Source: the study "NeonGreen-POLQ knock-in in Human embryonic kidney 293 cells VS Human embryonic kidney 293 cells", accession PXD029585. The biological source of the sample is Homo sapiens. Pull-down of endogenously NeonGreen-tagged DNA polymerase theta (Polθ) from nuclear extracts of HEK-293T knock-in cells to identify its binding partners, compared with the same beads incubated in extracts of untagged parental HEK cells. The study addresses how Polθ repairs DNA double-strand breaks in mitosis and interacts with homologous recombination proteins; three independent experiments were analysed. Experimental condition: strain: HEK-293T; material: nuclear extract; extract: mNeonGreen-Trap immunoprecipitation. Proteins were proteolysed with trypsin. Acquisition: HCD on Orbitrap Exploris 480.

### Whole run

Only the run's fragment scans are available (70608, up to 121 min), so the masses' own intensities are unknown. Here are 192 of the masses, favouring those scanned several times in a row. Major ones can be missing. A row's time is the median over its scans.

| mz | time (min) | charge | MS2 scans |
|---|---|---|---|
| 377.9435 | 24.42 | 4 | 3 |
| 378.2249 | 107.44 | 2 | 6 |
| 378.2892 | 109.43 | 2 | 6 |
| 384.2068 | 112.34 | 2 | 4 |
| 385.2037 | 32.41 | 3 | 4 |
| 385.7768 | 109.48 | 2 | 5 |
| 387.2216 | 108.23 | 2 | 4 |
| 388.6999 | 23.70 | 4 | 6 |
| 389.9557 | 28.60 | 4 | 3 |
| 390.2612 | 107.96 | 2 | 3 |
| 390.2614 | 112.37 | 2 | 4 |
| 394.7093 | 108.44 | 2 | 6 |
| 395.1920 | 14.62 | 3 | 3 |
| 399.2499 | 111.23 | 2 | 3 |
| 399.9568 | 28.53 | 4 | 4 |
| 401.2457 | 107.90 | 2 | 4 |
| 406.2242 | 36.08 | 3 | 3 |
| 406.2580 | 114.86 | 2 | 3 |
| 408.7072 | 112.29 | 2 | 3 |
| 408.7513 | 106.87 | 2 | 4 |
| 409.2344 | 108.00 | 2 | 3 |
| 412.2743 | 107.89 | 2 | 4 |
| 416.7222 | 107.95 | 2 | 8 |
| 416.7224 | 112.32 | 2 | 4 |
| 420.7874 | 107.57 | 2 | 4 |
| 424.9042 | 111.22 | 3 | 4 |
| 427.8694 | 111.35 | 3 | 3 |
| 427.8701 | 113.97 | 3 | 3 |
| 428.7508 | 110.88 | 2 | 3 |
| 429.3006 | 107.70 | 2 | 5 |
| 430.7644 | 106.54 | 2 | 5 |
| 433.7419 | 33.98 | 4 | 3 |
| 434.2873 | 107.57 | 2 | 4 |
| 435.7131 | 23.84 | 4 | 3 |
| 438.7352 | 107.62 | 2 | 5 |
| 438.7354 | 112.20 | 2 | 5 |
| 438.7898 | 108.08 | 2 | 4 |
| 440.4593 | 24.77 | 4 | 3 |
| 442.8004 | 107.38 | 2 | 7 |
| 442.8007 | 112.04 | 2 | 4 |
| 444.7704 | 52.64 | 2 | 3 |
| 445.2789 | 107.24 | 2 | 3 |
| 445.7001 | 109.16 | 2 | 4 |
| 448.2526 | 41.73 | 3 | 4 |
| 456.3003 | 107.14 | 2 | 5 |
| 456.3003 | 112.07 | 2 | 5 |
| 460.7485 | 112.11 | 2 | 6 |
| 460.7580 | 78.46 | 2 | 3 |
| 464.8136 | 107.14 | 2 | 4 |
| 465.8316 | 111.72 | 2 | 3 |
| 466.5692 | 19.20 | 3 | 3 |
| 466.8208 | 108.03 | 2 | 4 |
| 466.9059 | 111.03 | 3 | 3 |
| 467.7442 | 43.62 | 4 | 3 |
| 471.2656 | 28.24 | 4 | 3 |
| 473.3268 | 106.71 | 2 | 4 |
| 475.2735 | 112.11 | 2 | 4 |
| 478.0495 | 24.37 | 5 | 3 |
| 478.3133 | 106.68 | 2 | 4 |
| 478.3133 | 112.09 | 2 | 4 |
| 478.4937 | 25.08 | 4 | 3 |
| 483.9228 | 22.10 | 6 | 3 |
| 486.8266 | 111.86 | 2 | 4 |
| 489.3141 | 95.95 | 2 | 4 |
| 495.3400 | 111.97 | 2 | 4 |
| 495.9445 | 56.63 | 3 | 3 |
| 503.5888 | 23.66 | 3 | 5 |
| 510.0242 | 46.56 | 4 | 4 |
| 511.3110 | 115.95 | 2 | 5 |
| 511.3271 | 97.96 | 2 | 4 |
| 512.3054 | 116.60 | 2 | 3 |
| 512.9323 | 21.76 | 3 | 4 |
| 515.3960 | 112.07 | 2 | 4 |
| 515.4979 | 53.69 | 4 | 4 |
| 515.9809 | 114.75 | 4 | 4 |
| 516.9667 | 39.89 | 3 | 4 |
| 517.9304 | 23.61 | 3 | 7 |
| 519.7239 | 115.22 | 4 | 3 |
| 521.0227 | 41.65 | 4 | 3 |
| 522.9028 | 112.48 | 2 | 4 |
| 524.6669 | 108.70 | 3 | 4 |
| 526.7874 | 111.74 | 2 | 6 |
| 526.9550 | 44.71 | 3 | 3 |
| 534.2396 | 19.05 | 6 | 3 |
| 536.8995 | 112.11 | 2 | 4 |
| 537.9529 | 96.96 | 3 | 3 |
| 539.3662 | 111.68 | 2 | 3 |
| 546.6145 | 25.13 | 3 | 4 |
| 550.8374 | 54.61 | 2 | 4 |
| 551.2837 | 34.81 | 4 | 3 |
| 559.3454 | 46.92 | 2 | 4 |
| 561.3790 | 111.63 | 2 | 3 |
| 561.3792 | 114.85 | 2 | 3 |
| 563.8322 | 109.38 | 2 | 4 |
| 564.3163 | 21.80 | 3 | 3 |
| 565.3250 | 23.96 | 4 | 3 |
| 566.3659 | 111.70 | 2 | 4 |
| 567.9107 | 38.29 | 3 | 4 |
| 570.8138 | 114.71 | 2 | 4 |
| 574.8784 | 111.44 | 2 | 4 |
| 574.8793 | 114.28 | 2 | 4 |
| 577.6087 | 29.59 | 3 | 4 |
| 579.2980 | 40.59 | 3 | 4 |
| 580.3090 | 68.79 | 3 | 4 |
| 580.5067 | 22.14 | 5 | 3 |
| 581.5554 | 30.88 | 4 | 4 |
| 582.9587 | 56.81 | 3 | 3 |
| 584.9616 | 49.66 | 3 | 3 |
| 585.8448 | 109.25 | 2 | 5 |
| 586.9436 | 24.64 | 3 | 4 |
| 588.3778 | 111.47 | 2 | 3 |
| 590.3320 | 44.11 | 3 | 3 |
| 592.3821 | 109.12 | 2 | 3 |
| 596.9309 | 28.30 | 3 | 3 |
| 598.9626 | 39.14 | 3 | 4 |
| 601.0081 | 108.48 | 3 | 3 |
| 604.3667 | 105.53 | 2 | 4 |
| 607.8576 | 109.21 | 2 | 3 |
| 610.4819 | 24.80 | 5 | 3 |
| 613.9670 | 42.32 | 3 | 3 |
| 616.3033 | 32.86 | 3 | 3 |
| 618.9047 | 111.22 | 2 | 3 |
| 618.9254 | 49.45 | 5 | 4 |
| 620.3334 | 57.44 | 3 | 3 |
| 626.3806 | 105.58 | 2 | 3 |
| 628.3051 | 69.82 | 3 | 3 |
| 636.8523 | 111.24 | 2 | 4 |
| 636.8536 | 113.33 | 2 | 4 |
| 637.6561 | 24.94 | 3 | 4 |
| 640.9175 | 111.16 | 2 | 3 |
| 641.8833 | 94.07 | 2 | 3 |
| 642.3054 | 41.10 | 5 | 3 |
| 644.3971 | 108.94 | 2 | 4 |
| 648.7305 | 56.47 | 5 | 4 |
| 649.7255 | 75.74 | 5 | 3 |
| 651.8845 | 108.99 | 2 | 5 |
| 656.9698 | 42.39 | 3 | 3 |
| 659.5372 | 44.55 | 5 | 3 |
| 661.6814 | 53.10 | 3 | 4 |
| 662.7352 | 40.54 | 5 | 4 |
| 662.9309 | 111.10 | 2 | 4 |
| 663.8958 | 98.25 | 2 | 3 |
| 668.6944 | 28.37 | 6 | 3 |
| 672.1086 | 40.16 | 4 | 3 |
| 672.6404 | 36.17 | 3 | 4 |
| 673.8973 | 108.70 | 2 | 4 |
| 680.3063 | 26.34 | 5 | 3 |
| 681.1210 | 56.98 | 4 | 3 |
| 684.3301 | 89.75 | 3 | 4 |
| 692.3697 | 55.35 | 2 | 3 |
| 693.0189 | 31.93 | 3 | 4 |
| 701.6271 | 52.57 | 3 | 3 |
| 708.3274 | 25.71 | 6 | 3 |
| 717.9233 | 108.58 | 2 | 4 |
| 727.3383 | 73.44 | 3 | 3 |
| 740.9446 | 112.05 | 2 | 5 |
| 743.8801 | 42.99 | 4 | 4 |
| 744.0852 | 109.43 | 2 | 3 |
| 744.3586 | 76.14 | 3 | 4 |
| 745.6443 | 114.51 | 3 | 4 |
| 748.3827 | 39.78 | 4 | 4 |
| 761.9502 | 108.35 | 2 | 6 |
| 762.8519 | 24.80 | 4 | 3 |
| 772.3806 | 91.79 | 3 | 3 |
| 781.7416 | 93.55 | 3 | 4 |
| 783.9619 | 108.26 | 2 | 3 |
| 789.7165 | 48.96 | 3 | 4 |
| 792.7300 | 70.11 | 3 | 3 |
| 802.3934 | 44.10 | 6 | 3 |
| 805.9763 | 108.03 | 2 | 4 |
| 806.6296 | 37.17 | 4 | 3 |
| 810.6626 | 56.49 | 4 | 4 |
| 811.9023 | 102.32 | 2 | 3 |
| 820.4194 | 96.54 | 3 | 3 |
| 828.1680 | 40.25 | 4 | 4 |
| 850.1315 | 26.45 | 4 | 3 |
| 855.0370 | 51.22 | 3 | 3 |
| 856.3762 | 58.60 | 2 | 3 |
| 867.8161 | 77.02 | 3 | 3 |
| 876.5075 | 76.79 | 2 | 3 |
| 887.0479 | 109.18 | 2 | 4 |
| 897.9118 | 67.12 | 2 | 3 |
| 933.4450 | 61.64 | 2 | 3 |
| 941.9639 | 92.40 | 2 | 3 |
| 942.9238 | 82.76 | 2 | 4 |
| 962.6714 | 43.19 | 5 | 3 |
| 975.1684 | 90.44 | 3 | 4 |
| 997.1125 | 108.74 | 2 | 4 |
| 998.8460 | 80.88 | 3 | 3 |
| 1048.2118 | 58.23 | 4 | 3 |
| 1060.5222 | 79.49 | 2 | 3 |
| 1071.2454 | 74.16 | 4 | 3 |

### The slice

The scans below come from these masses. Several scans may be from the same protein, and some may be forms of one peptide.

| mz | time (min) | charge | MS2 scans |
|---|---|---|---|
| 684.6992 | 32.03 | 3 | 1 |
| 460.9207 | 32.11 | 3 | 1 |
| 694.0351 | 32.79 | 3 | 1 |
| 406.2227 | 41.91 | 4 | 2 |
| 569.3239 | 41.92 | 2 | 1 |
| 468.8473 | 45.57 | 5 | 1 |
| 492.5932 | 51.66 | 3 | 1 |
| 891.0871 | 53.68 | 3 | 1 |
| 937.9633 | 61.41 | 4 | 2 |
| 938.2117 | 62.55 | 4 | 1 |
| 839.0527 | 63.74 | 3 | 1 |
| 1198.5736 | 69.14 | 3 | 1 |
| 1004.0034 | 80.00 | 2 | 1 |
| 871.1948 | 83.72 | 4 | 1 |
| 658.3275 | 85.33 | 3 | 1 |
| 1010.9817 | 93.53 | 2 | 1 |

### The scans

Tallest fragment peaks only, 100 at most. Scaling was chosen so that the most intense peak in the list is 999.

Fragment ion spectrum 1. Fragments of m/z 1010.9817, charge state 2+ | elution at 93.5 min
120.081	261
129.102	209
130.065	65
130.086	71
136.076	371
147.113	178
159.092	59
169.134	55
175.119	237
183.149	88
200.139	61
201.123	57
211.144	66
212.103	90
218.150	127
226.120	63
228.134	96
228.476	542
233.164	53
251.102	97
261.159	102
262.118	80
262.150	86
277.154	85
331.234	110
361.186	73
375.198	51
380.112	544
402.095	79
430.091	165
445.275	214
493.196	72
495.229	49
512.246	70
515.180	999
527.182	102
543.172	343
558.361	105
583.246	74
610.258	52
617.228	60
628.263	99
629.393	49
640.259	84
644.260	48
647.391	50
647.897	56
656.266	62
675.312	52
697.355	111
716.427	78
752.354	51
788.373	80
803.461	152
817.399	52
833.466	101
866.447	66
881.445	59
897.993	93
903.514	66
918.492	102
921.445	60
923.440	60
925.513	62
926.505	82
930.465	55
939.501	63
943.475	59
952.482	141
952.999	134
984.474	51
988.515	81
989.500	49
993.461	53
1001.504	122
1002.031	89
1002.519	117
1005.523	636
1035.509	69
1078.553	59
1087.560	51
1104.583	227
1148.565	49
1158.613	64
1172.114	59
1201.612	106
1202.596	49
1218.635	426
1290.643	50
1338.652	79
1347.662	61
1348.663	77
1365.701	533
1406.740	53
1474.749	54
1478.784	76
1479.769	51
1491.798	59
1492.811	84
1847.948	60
Matched peaks: 147.113 (y1 +K) | 218.150 (y2 +A) | 331.234 (y3 +L) | 445.275 (y4 +N) | 558.361 (y5 +L) | 629.393 (y6 +A) | 716.427 (y7 +S) | 803.461 (y8 +S) | 918.492 (y9 +D) | 1005.523 (y10 +S) | 1104.583 (y11 +V) | 1218.635 (y12 +N) | 1365.701 (y13 +F) | 1478.784 (y14 +L) | 380.112 (b3 +IC[Trioxidation]D) | 543.172 (b4 +Y) | 656.266 (b5 +L) | 129.102 (y1-H2O) | 130.086 (y1-NH3) | 200.139 (y2-H2O) | 201.123 (y2-NH3) | 1087.560 (y11-NH3) | 1201.612 (y12-NH3) | 1348.663 (y13-NH3) | 515.180 (a4) | 628.263 (a5) | 228.134 (internal-LN) | 233.164 (internal-LF-CO) | 261.159 (internal-LF) | 262.118 (internal-FN) | 277.154 (internal-YL) | 361.186 (internal-FNV) | 430.091 (internal-C[Trioxidation]DY) | 120.081 (immonium F) | 136.076 (immonium Y)
Plausible peptides: {"IC[Trioxidation]DYLFNVSDSSALNLAK": 0.85, "anything else": 0.15}
Protein: Double-stranded RNA-specific adenosine deaminase (ADAR, P55265)

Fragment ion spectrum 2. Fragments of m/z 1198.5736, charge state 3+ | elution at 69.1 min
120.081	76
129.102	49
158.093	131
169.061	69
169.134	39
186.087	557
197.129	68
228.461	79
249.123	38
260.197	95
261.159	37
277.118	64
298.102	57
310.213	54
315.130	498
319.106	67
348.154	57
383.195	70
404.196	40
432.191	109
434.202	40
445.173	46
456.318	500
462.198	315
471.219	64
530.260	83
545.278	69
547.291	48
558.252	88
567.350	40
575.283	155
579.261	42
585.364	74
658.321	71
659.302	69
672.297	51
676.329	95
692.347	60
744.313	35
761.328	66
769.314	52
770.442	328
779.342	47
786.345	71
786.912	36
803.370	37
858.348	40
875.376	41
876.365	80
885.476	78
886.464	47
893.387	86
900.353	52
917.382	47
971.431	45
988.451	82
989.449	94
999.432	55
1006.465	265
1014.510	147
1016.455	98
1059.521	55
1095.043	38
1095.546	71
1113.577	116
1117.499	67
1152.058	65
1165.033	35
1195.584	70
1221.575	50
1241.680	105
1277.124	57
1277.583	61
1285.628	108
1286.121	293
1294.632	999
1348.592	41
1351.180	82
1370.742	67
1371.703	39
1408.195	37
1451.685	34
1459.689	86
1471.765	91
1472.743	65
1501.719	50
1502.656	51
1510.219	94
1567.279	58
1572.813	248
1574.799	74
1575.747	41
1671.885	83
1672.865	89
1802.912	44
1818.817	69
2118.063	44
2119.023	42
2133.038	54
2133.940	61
Matched peaks: 260.197 (y2 +IK) | 456.318 (y4 +PV) | 585.364 (y5 +E) | 770.442 (y7 +GQ) | 885.476 (y8 +N[Deamidated]) | 1014.510 (y9 +E) | 1113.577 (y10 +V) | 1241.680 (y11 +K) | 1471.765 (y13 +TE) | 1572.813 (y14 +T) | 786.912 (y14²⁺) | 1671.885 (y15 +V) | 1802.912 (y16 +M) | 2118.063 (y19 +SNN) | 1059.521 (y19²⁺) | 1095.043 (y20²⁺ +A) | 1152.058 (y21²⁺ +N) | 1195.584 (y22²⁺ +S) | 1294.632 (y24²⁺ +PT) | 1351.180 (y25²⁺ +I) | 1408.195 (y26²⁺ +N) | 1459.689 (y27²⁺ +C) | 1510.219 (y28²⁺ +T) | 186.087 (b2 +NA) | 315.130 (b3 +E) | 462.198 (b4 +F) | 575.283 (b5 +L) | 676.329 (b6 +T) | 779.342 (b7 +C) | 893.387 (b8 +N) | 1006.465 (b9 +I) | 129.102 (y1-H2O) | 567.350 (y5-H2O) | 1285.628 (y24-H2O²⁺) | 1286.121 (y24-NH3²⁺) | 1501.719 (y28-NH3²⁺) | 169.061 (b2-NH3) | 298.102 (b3-NH3) | 445.173 (b4-NH3) | 558.252 (b5-NH3) | 658.321 (b6-H2O) | 659.302 (b6-NH3) | 761.328 (b7-H2O) | 875.376 (b8-H2O) | 876.365 (b8-NH3) | 988.451 (b9-H2O) | 989.449 (b9-NH3) | 158.093 (a2) | 434.202 (a4) | 547.291 (a5) | 169.134 (internal-PV-CO) | 197.129 (internal-PV) | 249.123 (internal-EF-CO) | 261.159 (internal-FL) | 277.118 (internal-EF) | 310.213 (internal-PVI) | 319.106 (internal-TCN) | 348.154 (internal-AEF) | 432.191 (internal-LTCN) | 471.219 (internal-PTSNA) | 120.081 (immonium F) | 1095.546 (y20²⁺ isotope)
Plausible peptides: {"NAEFLTCNIPTSNASNNMVTTEKVEN[Deamidated]GQEPVIK": 0.99}
Protein: Double-stranded RNA-specific adenosine deaminase (ADAR, P55265)

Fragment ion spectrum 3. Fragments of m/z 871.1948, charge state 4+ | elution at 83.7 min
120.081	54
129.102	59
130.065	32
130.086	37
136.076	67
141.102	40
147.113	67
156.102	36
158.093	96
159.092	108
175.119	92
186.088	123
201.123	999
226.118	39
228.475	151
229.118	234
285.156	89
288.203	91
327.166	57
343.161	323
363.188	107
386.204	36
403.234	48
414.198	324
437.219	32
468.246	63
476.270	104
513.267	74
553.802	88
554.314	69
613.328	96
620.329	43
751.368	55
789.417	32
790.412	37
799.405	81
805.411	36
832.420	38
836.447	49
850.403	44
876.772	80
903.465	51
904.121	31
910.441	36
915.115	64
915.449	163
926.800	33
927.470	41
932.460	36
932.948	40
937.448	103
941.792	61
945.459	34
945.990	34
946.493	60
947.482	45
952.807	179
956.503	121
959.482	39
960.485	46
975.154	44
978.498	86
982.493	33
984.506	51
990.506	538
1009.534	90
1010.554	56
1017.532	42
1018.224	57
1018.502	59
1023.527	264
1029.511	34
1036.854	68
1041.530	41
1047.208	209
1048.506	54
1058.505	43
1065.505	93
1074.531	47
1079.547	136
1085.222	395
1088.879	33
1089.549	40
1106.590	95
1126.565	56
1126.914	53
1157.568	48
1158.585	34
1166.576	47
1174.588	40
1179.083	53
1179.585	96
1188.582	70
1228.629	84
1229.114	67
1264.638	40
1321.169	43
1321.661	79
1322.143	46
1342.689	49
Matched peaks: 147.113 (y1 +K) | 363.188 (y3 +TD) | 476.270 (y4 +L) | 613.328 (y5 +H) | 799.405 (y6 +W) | 1009.534 (y8 +PI) | 1106.590 (y9 +P) | 553.802 (y9²⁺) | 956.503 (y16²⁺) | 876.772 (y22³⁺) | 915.115 (y23³⁺ +D) | 952.807 (y24³⁺ +I) | 990.506 (y25³⁺ +L) | 1023.527 (y26³⁺ +V) | 1047.208 (y27³⁺ +A) | 1085.222 (y28³⁺ +N) | 229.118 (b2 +DI) | 343.161 (b3 +N) | 414.198 (b4 +A) | 513.267 (b5 +V) | 1188.582 (b21²⁺) | 129.102 (y1-H2O) | 130.086 (y1-NH3) | 836.447 (b8-H2O) | 1179.585 (b21-H2O²⁺) | 201.123 (a2) | 386.204 (a4) | 158.093 (internal-NA-CO) | 186.088 (internal-NA) | 285.156 (internal-NAV) | 136.076 (immonium Y) | 159.092 (immonium W) | 915.449 (y23³⁺ isotope)
Plausible peptides: {"DINAVLIDMERQGDVYRQGTTPPIWHLTDK": 0.99}
Protein: Double-stranded RNA-specific adenosine deaminase (ADAR, P55265)
Probably mixed in: TMTSEIASQEEGATIQWMSSVEAK, charge 3, m/z 872.07; its peaks: 620.329 (y6) | 751.368 (y7) | 937.448 (y8) | 1065.505 (y9)

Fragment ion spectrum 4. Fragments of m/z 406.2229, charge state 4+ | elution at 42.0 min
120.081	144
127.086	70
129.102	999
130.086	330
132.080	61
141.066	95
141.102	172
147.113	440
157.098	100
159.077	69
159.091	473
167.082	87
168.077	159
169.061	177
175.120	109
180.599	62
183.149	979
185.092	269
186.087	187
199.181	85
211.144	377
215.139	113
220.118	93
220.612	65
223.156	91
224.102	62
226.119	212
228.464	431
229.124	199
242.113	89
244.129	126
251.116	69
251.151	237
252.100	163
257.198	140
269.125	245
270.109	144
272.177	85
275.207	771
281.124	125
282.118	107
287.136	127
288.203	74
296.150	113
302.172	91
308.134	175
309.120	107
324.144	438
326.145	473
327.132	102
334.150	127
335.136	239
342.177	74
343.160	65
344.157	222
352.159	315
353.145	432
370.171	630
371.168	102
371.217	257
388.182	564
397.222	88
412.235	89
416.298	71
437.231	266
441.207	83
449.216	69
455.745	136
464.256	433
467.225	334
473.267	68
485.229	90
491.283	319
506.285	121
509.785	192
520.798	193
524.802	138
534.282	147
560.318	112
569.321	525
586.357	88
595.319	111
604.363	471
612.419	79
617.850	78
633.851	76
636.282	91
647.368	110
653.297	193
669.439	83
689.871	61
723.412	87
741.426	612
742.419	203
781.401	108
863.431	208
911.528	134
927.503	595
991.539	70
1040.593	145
Matched peaks: 147.113 (y1 +K) | 275.207 (y2 +K) | 491.283 (y4 +TD) | 604.363 (y5 +L) | 741.426 (y6 +H) | 371.217 (y6²⁺) | 927.503 (y7 +W) | 464.256 (y7²⁺) | 1040.593 (y8 +I) | 520.798 (y8²⁺) | 569.321 (y9²⁺ +P) | 617.850 (y10²⁺ +P) | 412.235 (y10³⁺) | 186.087 (b2 +QG) | 287.136 (b3 +T) | 388.182 (b4 +T) | 485.229 (b5 +P) | 129.102 (y1-H2O) | 130.086 (y1-NH3) | 257.198 (y2-H2O) | 473.267 (y4-H2O) | 586.357 (y5-H2O) | 723.412 (y6-H2O) | 455.745 (y7-NH3²⁺) | 560.318 (y9-H2O²⁺) | 168.077 (b2-H2O) | 169.061 (b2-NH3) | 269.125 (b3-H2O) | 270.109 (b3-NH3) | 370.171 (b4-H2O) | 467.225 (b5-H2O) | 863.431 (b8-H2O) | 141.066 (internal-GT-H2O) | 159.077 (internal-GT) | 183.149 (internal-PI-CO) | 211.144 (internal-PI) | 215.139 (internal-LT) | 223.156 (internal-HL-CO) | 244.129 (internal-DK) | 251.151 (internal-HL) | 296.150 (internal-WH-CO) | 324.144 (internal-WH) | 397.222 (internal-PIW) | 437.231 (internal-IWH) | 534.282 (internal-PIWH) | 647.368 (internal-PIWHL) | 159.091 (immonium W)
Plausible peptides: {"QGTTPPIWHLTDKK": 0.99}
Protein: Double-stranded RNA-specific adenosine deaminase (ADAR, P55265)

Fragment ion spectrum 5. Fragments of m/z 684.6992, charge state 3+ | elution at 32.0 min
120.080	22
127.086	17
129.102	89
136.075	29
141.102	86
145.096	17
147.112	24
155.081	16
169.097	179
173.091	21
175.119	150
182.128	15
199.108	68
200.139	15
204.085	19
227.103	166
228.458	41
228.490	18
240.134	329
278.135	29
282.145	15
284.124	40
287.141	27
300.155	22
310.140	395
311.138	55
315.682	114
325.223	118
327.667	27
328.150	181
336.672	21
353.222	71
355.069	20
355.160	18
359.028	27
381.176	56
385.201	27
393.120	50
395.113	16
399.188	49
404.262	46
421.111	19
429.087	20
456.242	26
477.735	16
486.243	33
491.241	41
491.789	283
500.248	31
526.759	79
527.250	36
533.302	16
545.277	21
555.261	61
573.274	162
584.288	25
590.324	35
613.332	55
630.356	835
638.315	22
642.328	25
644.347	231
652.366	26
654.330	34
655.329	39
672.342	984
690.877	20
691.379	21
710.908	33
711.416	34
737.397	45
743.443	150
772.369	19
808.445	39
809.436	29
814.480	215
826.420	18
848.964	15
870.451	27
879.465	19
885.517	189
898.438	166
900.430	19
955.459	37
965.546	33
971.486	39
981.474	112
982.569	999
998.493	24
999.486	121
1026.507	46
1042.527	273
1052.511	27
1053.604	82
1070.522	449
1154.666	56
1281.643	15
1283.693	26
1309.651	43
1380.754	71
Matched peaks: 175.119 (y1 +R) | 404.262 (y3 +TK) | 533.302 (y4 +E) | 630.356 (y5 +P) | 315.682 (y5²⁺) | 743.443 (y6 +I) | 814.480 (y7 +A) | 885.517 (y8 +A) | 982.569 (y9 +P) | 491.789 (y9²⁺) | 1053.604 (y10 +A) | 1154.666 (y11 +T) | 1283.693 (y12 +E) | 1380.754 (y13 +P) | 690.877 (y13²⁺) | 486.243 (b4) | 573.274 (b5 +S) | 287.141 (b5²⁺) | 672.342 (b6 +V) | 336.672 (b6²⁺) | 385.201 (b7²⁺ +P) | 898.438 (b8 +E) | 999.486 (b9 +T) | 500.248 (b9²⁺) | 1070.522 (b10 +A) | 584.288 (b11²⁺ +P) | 1309.651 (b13 +AA) | 655.329 (b13²⁺) | 613.332 (y5-NH3) | 965.546 (y9-NH3) | 555.261 (b5-H2O) | 278.135 (b5-H2O²⁺) | 654.330 (b6-H2O) | 327.667 (b6-H2O²⁺) | 981.474 (b9-H2O) | 491.241 (b9-H2O²⁺) | 1052.511 (b10-H2O) | 526.759 (b10-H2O²⁺) | 527.250 (b10-NH3²⁺) | 545.277 (a5) | 644.347 (a6) | 971.486 (a9) | 1042.527 (a10) | 141.102 (internal-AP-CO) | 145.096 (internal-TA-CO) | 155.081 (internal-TA-H2O) | 169.097 (internal-AP) | 173.091 (internal-TA) | 199.108 (internal-PE-CO) | 227.103 (internal-PE) | 240.134 (internal-APA) | 310.140 (internal-PET-H2O) | 328.150 (internal-PET) | 399.188 (internal-PETA) | 456.242 (internal-PETK) | 691.379 (y13²⁺ isotope)
Plausible peptides: {"RNTNSVPETAPAAIPETKR": 0.99}
Protein: Double-stranded RNA-specific adenosine deaminase (ADAR, P55265)

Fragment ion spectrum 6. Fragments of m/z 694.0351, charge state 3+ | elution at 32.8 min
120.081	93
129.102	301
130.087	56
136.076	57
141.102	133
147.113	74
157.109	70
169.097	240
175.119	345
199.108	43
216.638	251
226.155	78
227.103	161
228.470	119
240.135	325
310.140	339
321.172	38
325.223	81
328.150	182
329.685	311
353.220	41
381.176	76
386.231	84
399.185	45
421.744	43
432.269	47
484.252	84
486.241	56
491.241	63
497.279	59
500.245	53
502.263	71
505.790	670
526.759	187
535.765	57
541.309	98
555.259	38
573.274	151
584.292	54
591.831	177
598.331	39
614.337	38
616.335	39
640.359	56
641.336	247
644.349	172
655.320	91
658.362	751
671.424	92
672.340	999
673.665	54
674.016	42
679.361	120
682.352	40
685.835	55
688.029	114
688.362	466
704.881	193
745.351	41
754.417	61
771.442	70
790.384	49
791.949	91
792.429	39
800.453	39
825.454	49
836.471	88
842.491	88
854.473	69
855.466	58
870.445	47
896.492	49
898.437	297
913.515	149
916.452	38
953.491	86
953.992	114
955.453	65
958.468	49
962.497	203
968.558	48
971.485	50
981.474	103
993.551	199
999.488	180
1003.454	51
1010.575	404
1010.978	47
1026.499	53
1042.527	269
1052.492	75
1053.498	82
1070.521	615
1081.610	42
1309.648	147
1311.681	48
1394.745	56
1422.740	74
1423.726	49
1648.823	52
Against scan 5, the neutral mass is about 28.01 Da heavier. Recurring here: that scan's b8, b9, b9²⁺, b10, b11²⁺, b13, b13²⁺ and y1. Shifted by that mass, divided by the ion's charge: that scan's y5 to 658.362, y5²⁺ to 329.685, y6 to 771.442, y8 to 913.515, y9 to 1010.575.
Matched peaks: 175.119 (y1 +R) | 658.362 (y5) | 329.685 (y5²⁺) | 771.442 (y6 +I) | 421.744 (y7²⁺ +A) | 913.515 (y8 +A) | 1010.575 (y9 +P) | 505.790 (y9²⁺) | 1081.610 (y10 +A) | 541.309 (y10²⁺) | 591.831 (y11²⁺ +T) | 1311.681 (y12 +E) | 704.881 (y13²⁺ +P) | 754.417 (y14²⁺ +V) | 962.497 (y18²⁺) | 486.241 (b4) | 573.274 (b5 +S) | 672.340 (b6 +V) | 898.437 (b8 +PE) | 999.488 (b9 +T) | 500.245 (b9²⁺) | 1070.521 (b10 +A) | 535.765 (b10²⁺) | 584.292 (b11²⁺ +P) | 1309.648 (b13 +AA) | 655.320 (b13²⁺) | 1422.740 (b14 +I) | 1648.823 (b16 +PE) | 953.491 (b18²⁺ +T[Formyl]K) | 157.109 (y1-H2O) | 641.336 (y5-NH3) | 321.172 (y5-NH3²⁺) | 825.454 (y7-NH3) | 896.492 (y8-NH3) | 993.551 (y9-NH3) | 497.279 (y9-NH3²⁺) | 953.992 (y18-NH3²⁺) | 555.259 (b5-H2O) | 981.474 (b9-H2O) | 491.241 (b9-H2O²⁺) | 1052.492 (b10-H2O) | 1053.498 (b10-NH3) | 526.759 (b10-H2O²⁺) | 644.349 (a6) | 870.445 (a8) | 1042.527 (a10) | 1394.745 (a14) | 688.029 (precursor-H2O³⁺) | 688.362 (precursor-NH3³⁺) | 141.102 (internal-AP-CO) | 169.097 (internal-AP) | 199.108 (internal-PE-CO) | 227.103 (internal-PE) | 240.135 (internal-APA) | 310.140 (internal-PET-H2O) | 328.150 (internal-PET) | 353.220 (internal-PAAI)
Plausible peptides: {"RNTNSVPETAPAAIPET[Formyl]KR": 0.70, "anything else": 0.30}
Protein: Double-stranded RNA-specific adenosine deaminase (ADAR, P55265), if the peptide is right

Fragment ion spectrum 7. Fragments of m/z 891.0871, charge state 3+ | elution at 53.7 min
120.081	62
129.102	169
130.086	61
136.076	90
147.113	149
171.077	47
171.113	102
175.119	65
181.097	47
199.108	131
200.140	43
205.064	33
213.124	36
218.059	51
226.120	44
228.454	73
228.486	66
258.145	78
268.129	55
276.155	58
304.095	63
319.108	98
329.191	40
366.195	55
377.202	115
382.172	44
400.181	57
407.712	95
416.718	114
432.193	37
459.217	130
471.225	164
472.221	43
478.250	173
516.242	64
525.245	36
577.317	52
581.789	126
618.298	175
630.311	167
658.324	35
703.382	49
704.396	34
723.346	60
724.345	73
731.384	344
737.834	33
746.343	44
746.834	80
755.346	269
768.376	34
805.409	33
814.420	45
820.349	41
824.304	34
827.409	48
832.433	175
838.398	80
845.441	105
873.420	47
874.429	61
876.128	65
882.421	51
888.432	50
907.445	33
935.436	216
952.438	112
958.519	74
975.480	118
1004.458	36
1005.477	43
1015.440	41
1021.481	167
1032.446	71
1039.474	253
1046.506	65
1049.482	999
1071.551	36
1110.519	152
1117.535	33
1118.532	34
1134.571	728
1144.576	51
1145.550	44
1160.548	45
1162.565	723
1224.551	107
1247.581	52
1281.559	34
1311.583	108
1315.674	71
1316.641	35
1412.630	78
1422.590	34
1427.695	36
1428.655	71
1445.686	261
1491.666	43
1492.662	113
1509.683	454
Matched peaks: 147.113 (y1 +K) | 276.155 (y2 +E) | 377.202 (y3 +T) | 478.250 (y4 +T) | 577.317 (y5 +V) | 838.398 (y7 +NM[Oxidation]) | 952.438 (y8 +N) | 1039.474 (y9 +S) | 1110.519 (y10 +A) | 1224.551 (y11 +N) | 1311.583 (y12 +S) | 1412.630 (y13 +T) | 1509.683 (y14 +P) | 755.346 (y14²⁺) | 471.225 (b4) | 618.298 (b5 +F) | 731.384 (b6 +L) | 366.195 (b6²⁺) | 832.433 (b7 +T) | 416.718 (b7²⁺) | 935.436 (b8 +C) | 1049.482 (b9 +N) | 525.245 (b9²⁺) | 1162.565 (b10 +I) | 581.789 (b10²⁺) | 630.311 (b11²⁺ +P) | 129.102 (y1-H2O) | 130.086 (y1-NH3) | 258.145 (y2-H2O) | 975.480 (y9-CH4SO) | 1046.506 (y10-CH4SO) | 1160.548 (y11-CH4SO) | 1247.581 (y12-CH4SO) | 1445.686 (y14-CH4SO) | 1491.666 (y14-H2O) | 1492.662 (y14-NH3) | 723.346 (y14-CH4SO²⁺) | 746.343 (y14-H2O²⁺) | 746.834 (y14-NH3²⁺) | 814.420 (b7-H2O) | 407.712 (b7-H2O²⁺) | 459.217 (b8-H2O²⁺) | 1032.446 (b9-NH3) | 516.242 (b9-H2O²⁺) | 1145.550 (b10-NH3) | 907.445 (a8) | 1021.481 (a9) | 1134.571 (a10) | 171.113 (internal-PT-CO) | 181.097 (internal-PT-H2O) | 199.108 (internal-PT) | 205.064 (internal-TC) | 218.059 (internal-CN) | 319.108 (internal-TCN) | 400.181 (internal-PTSN) | 432.193 (internal-LTCN) | 120.081 (immonium F)
Plausible peptides: {"RNAEFLTCNIPTSNASNNM[Oxidation]VTTEK": 0.99}
Protein: Double-stranded RNA-specific adenosine deaminase (ADAR, P55265)
Probably mixed in: DMGYGNWISKPQEEK, charge 2, m/z 891.41; its peaks: 304.095 (b3) | 824.304 (b7) | 845.441 (y7) | 958.519 (y8)

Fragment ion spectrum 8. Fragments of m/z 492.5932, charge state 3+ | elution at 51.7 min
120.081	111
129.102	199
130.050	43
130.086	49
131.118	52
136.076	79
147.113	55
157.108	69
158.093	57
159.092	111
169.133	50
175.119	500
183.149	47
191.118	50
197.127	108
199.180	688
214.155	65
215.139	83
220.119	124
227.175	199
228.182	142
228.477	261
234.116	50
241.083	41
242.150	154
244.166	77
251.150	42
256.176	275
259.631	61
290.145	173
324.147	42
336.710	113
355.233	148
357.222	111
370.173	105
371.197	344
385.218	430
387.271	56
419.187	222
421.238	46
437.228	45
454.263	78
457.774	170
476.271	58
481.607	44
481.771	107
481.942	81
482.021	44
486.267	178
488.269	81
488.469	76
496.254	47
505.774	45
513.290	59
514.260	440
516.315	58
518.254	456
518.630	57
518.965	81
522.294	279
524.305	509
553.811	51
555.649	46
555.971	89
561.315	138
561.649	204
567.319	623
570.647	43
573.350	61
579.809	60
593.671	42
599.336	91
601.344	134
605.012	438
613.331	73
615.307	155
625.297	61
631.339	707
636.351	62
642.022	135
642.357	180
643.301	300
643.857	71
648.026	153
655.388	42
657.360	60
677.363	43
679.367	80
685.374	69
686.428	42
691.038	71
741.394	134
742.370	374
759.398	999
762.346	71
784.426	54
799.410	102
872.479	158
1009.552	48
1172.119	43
Matched peaks: 147.113 (y1 +K) | 476.271 (y4 +LTD) | 613.331 (y5 +H) | 799.410 (y6 +W) | 1009.552 (y8 +PI) | 370.173 (b4) | 677.363 (b7 +PPI) | 129.102 (y1-H2O) | 130.086 (y1-NH3) | 158.093 (a2) | 159.092 (immonium W)
Plausible peptides: {"QGT[Dehydrated]TPPIWHLTDK": 0.20, "QGTT[Dehydrated]PPIWHLTDK": 0.20, "anything else": 0.60}
The fragments leave the site open.
Protein: Double-stranded RNA-specific adenosine deaminase (ADAR, P55265), if the peptide is right

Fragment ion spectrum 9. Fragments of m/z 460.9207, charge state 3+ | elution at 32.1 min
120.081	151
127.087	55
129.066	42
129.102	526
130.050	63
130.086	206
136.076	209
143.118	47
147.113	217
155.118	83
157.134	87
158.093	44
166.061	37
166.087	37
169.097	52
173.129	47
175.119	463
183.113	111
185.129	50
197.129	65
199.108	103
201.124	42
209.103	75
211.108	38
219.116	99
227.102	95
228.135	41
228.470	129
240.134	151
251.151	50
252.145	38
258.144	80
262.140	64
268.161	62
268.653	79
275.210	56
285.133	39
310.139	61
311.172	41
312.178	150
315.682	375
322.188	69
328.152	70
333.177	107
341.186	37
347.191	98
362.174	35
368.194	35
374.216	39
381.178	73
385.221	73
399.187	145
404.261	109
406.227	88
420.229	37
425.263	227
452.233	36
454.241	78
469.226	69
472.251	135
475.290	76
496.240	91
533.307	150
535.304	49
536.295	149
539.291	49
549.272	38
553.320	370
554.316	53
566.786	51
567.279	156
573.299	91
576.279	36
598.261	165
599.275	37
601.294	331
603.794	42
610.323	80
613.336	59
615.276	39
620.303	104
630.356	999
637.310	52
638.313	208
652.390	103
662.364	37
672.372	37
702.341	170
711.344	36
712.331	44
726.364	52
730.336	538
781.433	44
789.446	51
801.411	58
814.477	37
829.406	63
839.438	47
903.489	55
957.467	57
Relative to scan 5, this peptide measures about 671.34 Da lighter. The peaks in common include that scan's y1, y3, y4, y5, y5²⁺ and y7. Shifted by that mass: scan 5's b8 to 227.102 (b2 here), b9 to 328.152 (b3 here), b10 to 399.187 (b4 here), b13 to 638.313 (b7 here).
Matched peaks: 175.119 (y1 +R) | 404.261 (y3 +TK) | 533.307 (y4 +E) | 630.356 (y5 +P) | 315.682 (y5²⁺) | 814.477 (y7 +AI) | 227.102 (b2 +PE) | 328.152 (b3 +T) | 399.187 (b4 +A) | 496.240 (b5 +P) | 567.279 (b6 +A) | 638.313 (b7 +A) | 158.093 (y1-NH3) | 613.336 (y5-NH3) | 310.139 (b3-H2O) | 381.178 (b4-H2O) | 549.272 (b6-H2O) | 620.303 (b7-H2O) | 199.108 (a2) | 610.323 (a7) | 240.134 (internal-APA) | 311.172 (internal-APAA)
Plausible peptides: {"PETAPAAIPETKR": 0.99}
Protein: Double-stranded RNA-specific adenosine deaminase (ADAR, P55265)

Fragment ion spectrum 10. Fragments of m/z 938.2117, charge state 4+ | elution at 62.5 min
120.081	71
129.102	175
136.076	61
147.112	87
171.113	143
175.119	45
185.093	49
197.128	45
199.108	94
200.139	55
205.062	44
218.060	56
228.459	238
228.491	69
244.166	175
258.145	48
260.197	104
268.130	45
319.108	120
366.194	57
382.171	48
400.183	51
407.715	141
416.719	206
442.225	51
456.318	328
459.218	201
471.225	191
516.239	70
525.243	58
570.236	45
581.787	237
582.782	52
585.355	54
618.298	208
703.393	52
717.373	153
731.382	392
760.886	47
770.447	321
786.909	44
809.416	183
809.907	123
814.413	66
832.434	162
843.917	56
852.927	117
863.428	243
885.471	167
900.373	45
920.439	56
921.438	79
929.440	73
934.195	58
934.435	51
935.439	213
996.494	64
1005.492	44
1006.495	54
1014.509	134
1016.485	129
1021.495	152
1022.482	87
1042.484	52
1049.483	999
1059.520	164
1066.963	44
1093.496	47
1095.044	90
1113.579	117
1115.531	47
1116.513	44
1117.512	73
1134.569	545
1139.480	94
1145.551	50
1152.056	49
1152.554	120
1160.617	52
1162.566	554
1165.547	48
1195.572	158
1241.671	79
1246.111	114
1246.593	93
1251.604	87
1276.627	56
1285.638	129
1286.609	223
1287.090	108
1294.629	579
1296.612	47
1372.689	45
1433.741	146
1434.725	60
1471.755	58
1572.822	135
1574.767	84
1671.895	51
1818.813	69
Relative to scan 2, the neutral mass is about 156.12 Da heavier. Shared peaks include that scan's y14, y14²⁺, y15, y19²⁺, y20²⁺, y21²⁺, y22²⁺ and y24²⁺. Moved by the same mass: scan 2's b6 to 832.434 (b7 here), b7 to 935.439 (b8 here), b8 to 1049.483 (b9 here), b9 to 1162.566 (b10 here).
Matched peaks: 147.112 (y1 +K) | 260.197 (y2 +I) | 456.318 (y4 +PV) | 585.355 (y5 +E) | 770.447 (y7 +GQ) | 885.471 (y8 +N[Deamidated]) | 1014.509 (y9 +E) | 1113.579 (y10 +V) | 1241.671 (y11 +K) | 1471.755 (y13 +TE) | 1572.822 (y14 +T) | 786.909 (y14²⁺) | 1671.895 (y15 +V) | 1059.520 (y19²⁺) | 1095.044 (y20²⁺ +A) | 1152.056 (y21²⁺ +N) | 1195.572 (y22²⁺ +S) | 1246.111 (y23²⁺ +T) | 1294.629 (y24²⁺ +P) | 863.428 (y24³⁺) | 471.225 (b4) | 618.298 (b5 +F) | 731.382 (b6 +L) | 366.194 (b6²⁺) | 832.434 (b7 +T) | 416.719 (b7²⁺) | 935.439 (b8 +C) | 1049.483 (b9 +N) | 525.243 (b9²⁺) | 1162.566 (b10 +I) | 581.787 (b10²⁺) | 129.102 (y1-H2O) | 996.494 (y9-H2O) | 1285.638 (y24-H2O²⁺) | 814.413 (b7-H2O) | 407.715 (b7-H2O²⁺) | 459.218 (b8-H2O²⁺) | 516.239 (b9-H2O²⁺) | 1145.551 (b10-NH3) | 1134.569 (a10) | 171.113 (internal-PT-CO) | 197.128 (internal-PV) | 199.108 (internal-PT) | 205.062 (internal-TC) | 218.060 (internal-CN) | 258.145 (internal-EK) | 319.108 (internal-TCN) | 400.183 (internal-PTSN) | 120.081 (immonium F) | 1152.554 (y21²⁺ isotope)
Plausible peptides: {"RNAEFLTCNIPTSNASNNMVTTEKVEN[Deamidated]GQEPVIK": 0.98}
Protein: Double-stranded RNA-specific adenosine deaminase (ADAR, P55265)

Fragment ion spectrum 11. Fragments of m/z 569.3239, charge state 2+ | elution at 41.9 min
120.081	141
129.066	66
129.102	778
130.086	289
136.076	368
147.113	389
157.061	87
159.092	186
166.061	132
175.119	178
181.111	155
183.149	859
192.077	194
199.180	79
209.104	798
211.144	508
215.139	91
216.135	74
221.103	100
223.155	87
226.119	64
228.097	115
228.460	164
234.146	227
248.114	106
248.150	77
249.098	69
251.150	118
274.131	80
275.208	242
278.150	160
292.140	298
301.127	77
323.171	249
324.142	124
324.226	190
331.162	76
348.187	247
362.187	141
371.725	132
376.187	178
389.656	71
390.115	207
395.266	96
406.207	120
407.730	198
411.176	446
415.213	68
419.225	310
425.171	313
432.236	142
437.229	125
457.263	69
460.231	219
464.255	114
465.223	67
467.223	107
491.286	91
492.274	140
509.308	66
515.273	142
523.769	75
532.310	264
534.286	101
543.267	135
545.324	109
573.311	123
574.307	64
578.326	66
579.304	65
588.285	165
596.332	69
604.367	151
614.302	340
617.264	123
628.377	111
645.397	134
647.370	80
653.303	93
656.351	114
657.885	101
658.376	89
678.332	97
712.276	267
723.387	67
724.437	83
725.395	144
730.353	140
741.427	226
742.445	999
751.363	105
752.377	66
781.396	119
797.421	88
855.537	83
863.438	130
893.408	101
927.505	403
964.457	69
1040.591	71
Relative to scan 4, the neutral mass is about 484.23 Da lighter. The peaks in common include that scan's y1, y2, y4, y5, y6, y7, y7²⁺ and y8.
Matched peaks: 147.113 (y1 +K) | 275.208 (y2 +K) | 491.286 (y4 +TD) | 604.367 (y5 +L) | 741.427 (y6 +H) | 927.505 (y7 +W) | 464.255 (y7²⁺) | 1040.591 (y8 +I) | 211.144 (b2 +PI) | 534.286 (b4 +WH) | 647.370 (b5 +L) | 863.438 (b7 +TD) | 129.102 (y1-H2O) | 130.086 (y1-NH3) | 183.149 (a2) | 437.229 (internal-IWH) | 467.223 (internal-HLTD) | 159.092 (immonium W)
Plausible peptides: {"PIWHLTDKK": 0.99}
Protein: Double-stranded RNA-specific adenosine deaminase (ADAR, P55265)

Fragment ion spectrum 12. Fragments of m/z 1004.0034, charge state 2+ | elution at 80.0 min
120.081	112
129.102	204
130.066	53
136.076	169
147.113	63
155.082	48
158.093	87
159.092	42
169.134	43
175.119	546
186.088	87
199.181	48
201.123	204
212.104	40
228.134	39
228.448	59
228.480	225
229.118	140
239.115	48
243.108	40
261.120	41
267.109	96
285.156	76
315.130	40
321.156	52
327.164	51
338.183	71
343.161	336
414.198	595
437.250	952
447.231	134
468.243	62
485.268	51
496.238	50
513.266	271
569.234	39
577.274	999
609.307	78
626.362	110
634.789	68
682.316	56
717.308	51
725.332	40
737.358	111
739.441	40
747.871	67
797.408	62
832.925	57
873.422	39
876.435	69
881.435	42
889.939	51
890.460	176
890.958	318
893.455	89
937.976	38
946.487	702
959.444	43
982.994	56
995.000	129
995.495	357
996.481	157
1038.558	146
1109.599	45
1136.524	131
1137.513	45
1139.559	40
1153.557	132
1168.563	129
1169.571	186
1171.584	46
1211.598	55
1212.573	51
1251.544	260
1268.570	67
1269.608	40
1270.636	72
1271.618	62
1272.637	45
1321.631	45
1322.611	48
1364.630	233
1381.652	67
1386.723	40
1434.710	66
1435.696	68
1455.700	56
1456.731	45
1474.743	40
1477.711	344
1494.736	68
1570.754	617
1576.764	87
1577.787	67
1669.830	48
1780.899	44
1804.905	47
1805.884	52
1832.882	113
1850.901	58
Compared with scan 3, this peptide measures about 1474.76 Da lighter. The peaks in common include scan 3's b2, b3, b4 and b5.
Matched peaks: 175.119 (y1 +R) | 338.183 (y2 +Y) | 437.250 (y3 +V) | 737.358 (y6 +QGD) | 893.455 (y7 +R) | 577.274 (y9²⁺ +ME) | 1268.570 (y10 +D) | 634.789 (y10²⁺) | 1381.652 (y11 +I) | 1494.736 (y12 +L) | 747.871 (y12²⁺) | 797.408 (y13²⁺ +V) | 832.925 (y14²⁺ +A) | 889.939 (y15²⁺ +N) | 946.487 (y16²⁺ +I) | 229.118 (b2 +DI) | 343.161 (b3 +N) | 414.198 (b4 +A) | 513.266 (b5 +V) | 739.441 (b7 +LI) | 1270.636 (b11) | 1570.754 (b14 +QGD) | 1669.830 (b15 +V) | 1832.882 (b16 +Y) | 158.093 (y1-NH3) | 321.156 (y2-NH3) | 876.435 (y7-NH3) | 1136.524 (y9-NH3) | 1251.544 (y10-NH3) | 1364.630 (y11-NH3) | 1477.711 (y12-NH3) | 881.435 (y15-NH3²⁺) | 937.976 (y16-NH3²⁺) | 496.238 (b5-NH3) | 201.123 (a2) | 485.268 (a5) | 995.000 (precursor-H2O²⁺) | 995.495 (precursor-NH3²⁺) | 186.088 (internal-NA) | 228.134 (internal-IN) | 285.156 (internal-NAV) | 136.076 (immonium Y)
Plausible peptides: {"DINAVLIDMERQGDVYR": 0.99}
Protein: Double-stranded RNA-specific adenosine deaminase (ADAR, P55265)

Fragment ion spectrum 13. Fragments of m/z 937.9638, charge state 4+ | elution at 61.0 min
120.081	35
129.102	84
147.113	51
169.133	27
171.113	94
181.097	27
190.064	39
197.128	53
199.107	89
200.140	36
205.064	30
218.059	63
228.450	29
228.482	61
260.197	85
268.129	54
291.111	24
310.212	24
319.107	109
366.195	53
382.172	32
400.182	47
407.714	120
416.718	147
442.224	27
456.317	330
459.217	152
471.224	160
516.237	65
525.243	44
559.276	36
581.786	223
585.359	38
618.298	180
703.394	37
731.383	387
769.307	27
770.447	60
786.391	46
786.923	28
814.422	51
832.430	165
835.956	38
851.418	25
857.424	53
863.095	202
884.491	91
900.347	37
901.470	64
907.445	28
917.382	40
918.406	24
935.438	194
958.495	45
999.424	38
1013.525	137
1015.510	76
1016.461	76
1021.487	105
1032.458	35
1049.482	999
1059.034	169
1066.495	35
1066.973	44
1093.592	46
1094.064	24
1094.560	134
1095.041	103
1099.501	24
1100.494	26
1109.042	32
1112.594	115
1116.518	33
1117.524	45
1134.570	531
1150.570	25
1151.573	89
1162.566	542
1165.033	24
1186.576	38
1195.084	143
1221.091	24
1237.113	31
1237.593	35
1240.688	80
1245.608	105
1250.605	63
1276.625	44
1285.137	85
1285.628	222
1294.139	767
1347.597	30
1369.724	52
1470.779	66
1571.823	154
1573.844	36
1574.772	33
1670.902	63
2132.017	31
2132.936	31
Relative to scan 10, the neutral mass is about 0.99 Da lighter. Shared peaks include that scan's b9²⁺, b10, b10²⁺, y1, y2, y4, y5 and y7. Moved by the same mass: that scan's y8 to 884.491, y9 to 1013.525, y10 to 1112.594, y11 to 1240.688, y13 to 1470.779.
Matched peaks: 147.113 (y1 +K) | 260.197 (y2 +I) | 456.317 (y4 +PV) | 585.359 (y5 +E) | 770.447 (y7 +GQ) | 884.491 (y8 +N) | 1013.525 (y9 +E) | 1112.594 (y10 +V) | 1240.688 (y11 +K) | 1369.724 (y12 +E) | 1470.779 (y13 +T) | 1571.823 (y14 +T) | 1670.902 (y15 +V) | 835.956 (y15²⁺) | 901.470 (y16²⁺ +M) | 958.495 (y17²⁺ +N) | 1015.510 (y18²⁺ +N) | 1059.034 (y19²⁺ +S) | 1151.573 (y21²⁺ +NA) | 1195.084 (y22²⁺ +S) | 1245.608 (y23²⁺ +T) | 1294.139 (y24²⁺ +P) | 863.095 (y24³⁺) | 618.298 (b5) | 731.383 (b6 +L) | 366.195 (b6²⁺) | 832.430 (b7 +T) | 416.718 (b7²⁺) | 935.438 (b8 +C) | 1049.482 (b9 +N) | 525.243 (b9²⁺) | 1162.566 (b10 +I) | 581.786 (b10²⁺) | 129.102 (y1-H2O) | 1186.576 (y22-NH3²⁺) | 1285.137 (y24-H2O²⁺) | 1285.628 (y24-NH3²⁺) | 814.422 (b7-H2O) | 407.714 (b7-H2O²⁺) | 918.406 (b8-NH3) | 459.217 (b8-H2O²⁺) | 1032.458 (b9-NH3) | 516.237 (b9-H2O²⁺) | 907.445 (a8) | 1021.487 (a9) | 1134.570 (a10) | 169.133 (internal-PV-CO) | 171.113 (internal-PT-CO) | 181.097 (internal-PT-H2O) | 190.064 (internal-CN-CO) | 197.128 (internal-PV) | 199.107 (internal-PT) | 205.064 (internal-TC) | 218.059 (internal-CN) | 310.212 (internal-PVI) | 319.107 (internal-TCN) | 400.182 (internal-PTSN) | 120.081 (immonium F)
Plausible peptides: {"RNAEFLTCNIPTSNASNNMVTTEKVENGQEPVIK": 0.99}
Protein: Double-stranded RNA-specific adenosine deaminase (ADAR, P55265)

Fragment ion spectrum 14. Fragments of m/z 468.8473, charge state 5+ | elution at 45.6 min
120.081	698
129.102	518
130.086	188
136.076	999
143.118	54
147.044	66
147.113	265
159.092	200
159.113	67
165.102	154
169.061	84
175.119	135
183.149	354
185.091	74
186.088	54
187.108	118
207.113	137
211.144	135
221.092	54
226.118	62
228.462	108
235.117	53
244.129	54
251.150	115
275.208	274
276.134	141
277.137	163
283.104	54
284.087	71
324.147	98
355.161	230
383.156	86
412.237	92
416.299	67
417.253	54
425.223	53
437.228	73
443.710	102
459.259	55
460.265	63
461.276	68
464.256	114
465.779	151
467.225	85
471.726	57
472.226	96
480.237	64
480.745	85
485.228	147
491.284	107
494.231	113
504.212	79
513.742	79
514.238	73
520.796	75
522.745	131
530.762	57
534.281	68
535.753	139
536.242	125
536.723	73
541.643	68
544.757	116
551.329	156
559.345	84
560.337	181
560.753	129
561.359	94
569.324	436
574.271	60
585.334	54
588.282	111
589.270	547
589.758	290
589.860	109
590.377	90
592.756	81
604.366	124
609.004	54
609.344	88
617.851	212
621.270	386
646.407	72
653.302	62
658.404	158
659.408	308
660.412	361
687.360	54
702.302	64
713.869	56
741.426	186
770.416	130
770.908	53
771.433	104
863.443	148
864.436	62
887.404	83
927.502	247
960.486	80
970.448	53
Relative to scan 4, the neutral mass is about 718.34 Da heavier. Shared peaks include scan 4's y5, y6, y7, y7²⁺, y8²⁺, y9²⁺, y10²⁺ and y10³⁺.
Matched peaks: 147.113 (y1 +K) | 275.208 (y2 +K) | 491.284 (y4 +TD) | 604.366 (y5 +L) | 741.426 (y6 +H) | 927.502 (y7 +W) | 464.256 (y7²⁺) | 520.796 (y8²⁺ +I) | 569.324 (y9²⁺ +P) | 617.851 (y10²⁺ +P) | 412.237 (y10³⁺) | 186.088 (b2 +QG) | 129.102 (y1-H2O) | 130.086 (y1-NH3) | 187.108 (y3-NH3²⁺) | 169.061 (b2-NH3) | 283.104 (b3-H2O) | 284.087 (b3-NH3) | 383.156 (b4-NH3) | 887.404 (b8-NH3) | 443.710 (b8-H2O²⁺) | 494.231 (b9-H2O²⁺) | 544.757 (b10-H2O²⁺) | 437.228 (internal-IWH) | 467.225 (internal-HLTD) | 534.281 (internal-PIWH) | 136.076 (immonium Y) | 159.092 (immonium W)
Plausible peptides: {"QGDVYRQGTTPPIWHLTDKK": 0.99}
Protein: Double-stranded RNA-specific adenosine deaminase (ADAR, P55265)

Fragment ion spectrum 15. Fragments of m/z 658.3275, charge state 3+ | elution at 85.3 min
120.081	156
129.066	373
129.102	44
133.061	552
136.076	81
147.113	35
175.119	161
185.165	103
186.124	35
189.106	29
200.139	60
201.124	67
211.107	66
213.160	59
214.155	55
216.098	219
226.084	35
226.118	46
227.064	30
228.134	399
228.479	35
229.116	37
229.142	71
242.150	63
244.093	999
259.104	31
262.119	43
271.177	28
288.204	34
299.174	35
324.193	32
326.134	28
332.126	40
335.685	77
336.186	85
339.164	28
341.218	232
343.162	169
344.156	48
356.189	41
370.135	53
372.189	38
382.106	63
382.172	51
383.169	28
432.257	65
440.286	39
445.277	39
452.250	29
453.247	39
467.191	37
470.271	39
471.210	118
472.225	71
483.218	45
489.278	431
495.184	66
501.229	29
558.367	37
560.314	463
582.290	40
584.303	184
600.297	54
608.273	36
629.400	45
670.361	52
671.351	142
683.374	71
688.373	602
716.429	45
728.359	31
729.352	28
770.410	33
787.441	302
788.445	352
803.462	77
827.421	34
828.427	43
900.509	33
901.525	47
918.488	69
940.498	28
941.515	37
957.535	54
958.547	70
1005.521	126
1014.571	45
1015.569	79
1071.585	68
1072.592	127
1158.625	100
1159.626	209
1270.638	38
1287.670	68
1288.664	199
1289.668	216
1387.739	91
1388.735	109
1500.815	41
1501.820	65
Compared with scan 1, this peptide measures about 47.99 Da lighter. The peaks in common include scan 1's y1, y4, y6, y7, y8, y9 and y10. Shifted by that mass: that scan's b3 to 332.126, b5 to 608.273.
Matched peaks: 147.113 (y1 +K) | 445.277 (y4 +NLA) | 629.400 (y6 +AL) | 716.429 (y7 +S) | 803.462 (y8 +S) | 918.488 (y9 +D) | 1005.521 (y10 +S) | 332.126 (b3 +ICD) | 608.273 (b5 +YL) | 129.102 (y1-H2O) | 200.139 (y2-H2O) | 201.124 (y2-NH3) | 189.106 (a2) | 120.081 (immonium F) | 136.076 (immonium Y)
Plausible peptides: {"ICDYLFNVSDSSALNLAK": 0.90}
Protein: Double-stranded RNA-specific adenosine deaminase (ADAR, P55265)

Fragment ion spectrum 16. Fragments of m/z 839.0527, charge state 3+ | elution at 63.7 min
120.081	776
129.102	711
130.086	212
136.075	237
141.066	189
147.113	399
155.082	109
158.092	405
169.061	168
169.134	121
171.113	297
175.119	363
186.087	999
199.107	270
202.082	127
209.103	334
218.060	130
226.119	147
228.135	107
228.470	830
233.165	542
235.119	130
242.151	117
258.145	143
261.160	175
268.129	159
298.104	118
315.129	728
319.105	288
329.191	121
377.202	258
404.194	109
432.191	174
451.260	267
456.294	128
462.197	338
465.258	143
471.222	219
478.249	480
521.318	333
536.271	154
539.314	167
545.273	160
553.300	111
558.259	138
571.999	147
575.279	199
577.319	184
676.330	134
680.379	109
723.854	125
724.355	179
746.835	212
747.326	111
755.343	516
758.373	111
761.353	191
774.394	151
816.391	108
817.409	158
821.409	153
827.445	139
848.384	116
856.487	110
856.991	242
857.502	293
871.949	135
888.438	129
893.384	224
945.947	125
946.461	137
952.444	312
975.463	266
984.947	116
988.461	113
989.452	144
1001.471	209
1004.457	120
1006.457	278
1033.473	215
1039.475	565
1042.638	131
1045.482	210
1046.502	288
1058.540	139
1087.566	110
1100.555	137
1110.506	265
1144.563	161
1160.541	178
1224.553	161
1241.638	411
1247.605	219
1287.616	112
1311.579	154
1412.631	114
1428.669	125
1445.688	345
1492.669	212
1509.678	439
Relative to scan 7, the neutral mass is about 156.10 Da lighter. Shared peaks include that scan's y8, y9, y10, y11, y12, y13, y14 and y14²⁺. Shifted by that mass: that scan's b4 to 315.129 (b3 here), b5 to 462.197 (b4 here), b6 to 575.279 (b5 here), b7 to 676.330 (b6 here), b9 to 893.384 (b8 here).
Matched peaks: 147.113 (y1 +K) | 377.202 (y3 +TE) | 478.249 (y4 +T) | 577.319 (y5 +V) | 724.355 (y6 +M[Oxidation]) | 952.444 (y8 +NN) | 1039.475 (y9 +S) | 1110.506 (y10 +A) | 1224.553 (y11 +N) | 1311.579 (y12 +S) | 1412.631 (y13 +T) | 1509.678 (y14 +P) | 755.343 (y14²⁺) | 186.087 (b2 +NA) | 315.129 (b3 +E) | 462.197 (b4 +F) | 575.279 (b5 +L) | 676.330 (b6 +T) | 893.384 (b8 +CN) | 1006.457 (b9 +I) | 129.102 (y1-H2O) | 130.086 (y1-NH3) | 258.145 (y2-H2O) | 774.394 (y7-CH4SO) | 888.438 (y8-CH4SO) | 1445.688 (y14-CH4SO) | 1492.669 (y14-NH3) | 746.835 (y14-NH3²⁺) | 169.061 (b2-NH3) | 298.104 (b3-NH3) | 558.259 (b5-NH3) | 988.461 (b9-H2O) | 989.452 (b9-NH3) | 158.092 (a2) | 171.113 (internal-PT-CO) | 199.107 (internal-PT) | 202.082 (internal-SN) | 218.060 (internal-CN) | 228.135 (internal-NI) | 233.165 (internal-FL-CO) | 261.160 (internal-FL) | 319.105 (internal-TCN) | 432.191 (internal-LTCN) | 471.222 (internal-PTSNA) | 120.081 (immonium F)
Plausible peptides: {"NAEFLTCNIPTSNASNNM[Oxidation]VTTEK": 0.99}
Protein: Double-stranded RNA-specific adenosine deaminase (ADAR, P55265)

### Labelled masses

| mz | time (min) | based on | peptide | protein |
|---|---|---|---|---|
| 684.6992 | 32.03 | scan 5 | RNTNSVPETAPAAIPETKR | ADAR |
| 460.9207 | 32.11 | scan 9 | PETAPAAIPETKR | ADAR |
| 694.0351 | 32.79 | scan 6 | RNTNSVPETAPAAIPET[Formyl]KR (uncertain) | ADAR, if the peptide is right |
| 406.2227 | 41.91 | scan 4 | QGTTPPIWHLTDKK | ADAR |
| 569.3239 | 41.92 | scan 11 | PIWHLTDKK | ADAR |
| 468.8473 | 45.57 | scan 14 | QGDVYRQGTTPPIWHLTDKK | ADAR |
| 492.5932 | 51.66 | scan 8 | QGT[Dehydrated]TPPIWHLTDK (only a guess) | ADAR, if the peptide is right |
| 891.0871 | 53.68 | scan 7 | RNAEFLTCNIPTSNASNNM[Oxidation]VTTEK | ADAR |
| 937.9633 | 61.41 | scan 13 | RNAEFLTCNIPTSNASNNMVTTEKVENGQEPVIK | ADAR |
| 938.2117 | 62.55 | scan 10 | RNAEFLTCNIPTSNASNNMVTTEKVEN[Deamidated]GQEPVIK | ADAR |
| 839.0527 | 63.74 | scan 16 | NAEFLTCNIPTSNASNNM[Oxidation]VTTEK | ADAR |
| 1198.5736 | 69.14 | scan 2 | NAEFLTCNIPTSNASNNMVTTEKVEN[Deamidated]GQEPVIK | ADAR |
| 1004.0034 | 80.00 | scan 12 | DINAVLIDMERQGDVYR | ADAR |
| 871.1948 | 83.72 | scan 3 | DINAVLIDMERQGDVYRQGTTPPIWHLTDK | ADAR |
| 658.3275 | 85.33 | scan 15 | ICDYLFNVSDSSALNLAK | ADAR |
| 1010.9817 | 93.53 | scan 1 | IC[Trioxidation]DYLFNVSDSSALNLAK | ADAR |

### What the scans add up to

- Scans 1, 2, 3, 4, 5, 7, 9, 10, 11, 12, 13, 14, 15 and 16: 12 peptides of Double-stranded RNA-specific adenosine deaminase (ADAR, P55265). These scans cover residues 303-320, 329-359 and 367-418 of its 1226 residues. Scans 6 and 8 may belong here too.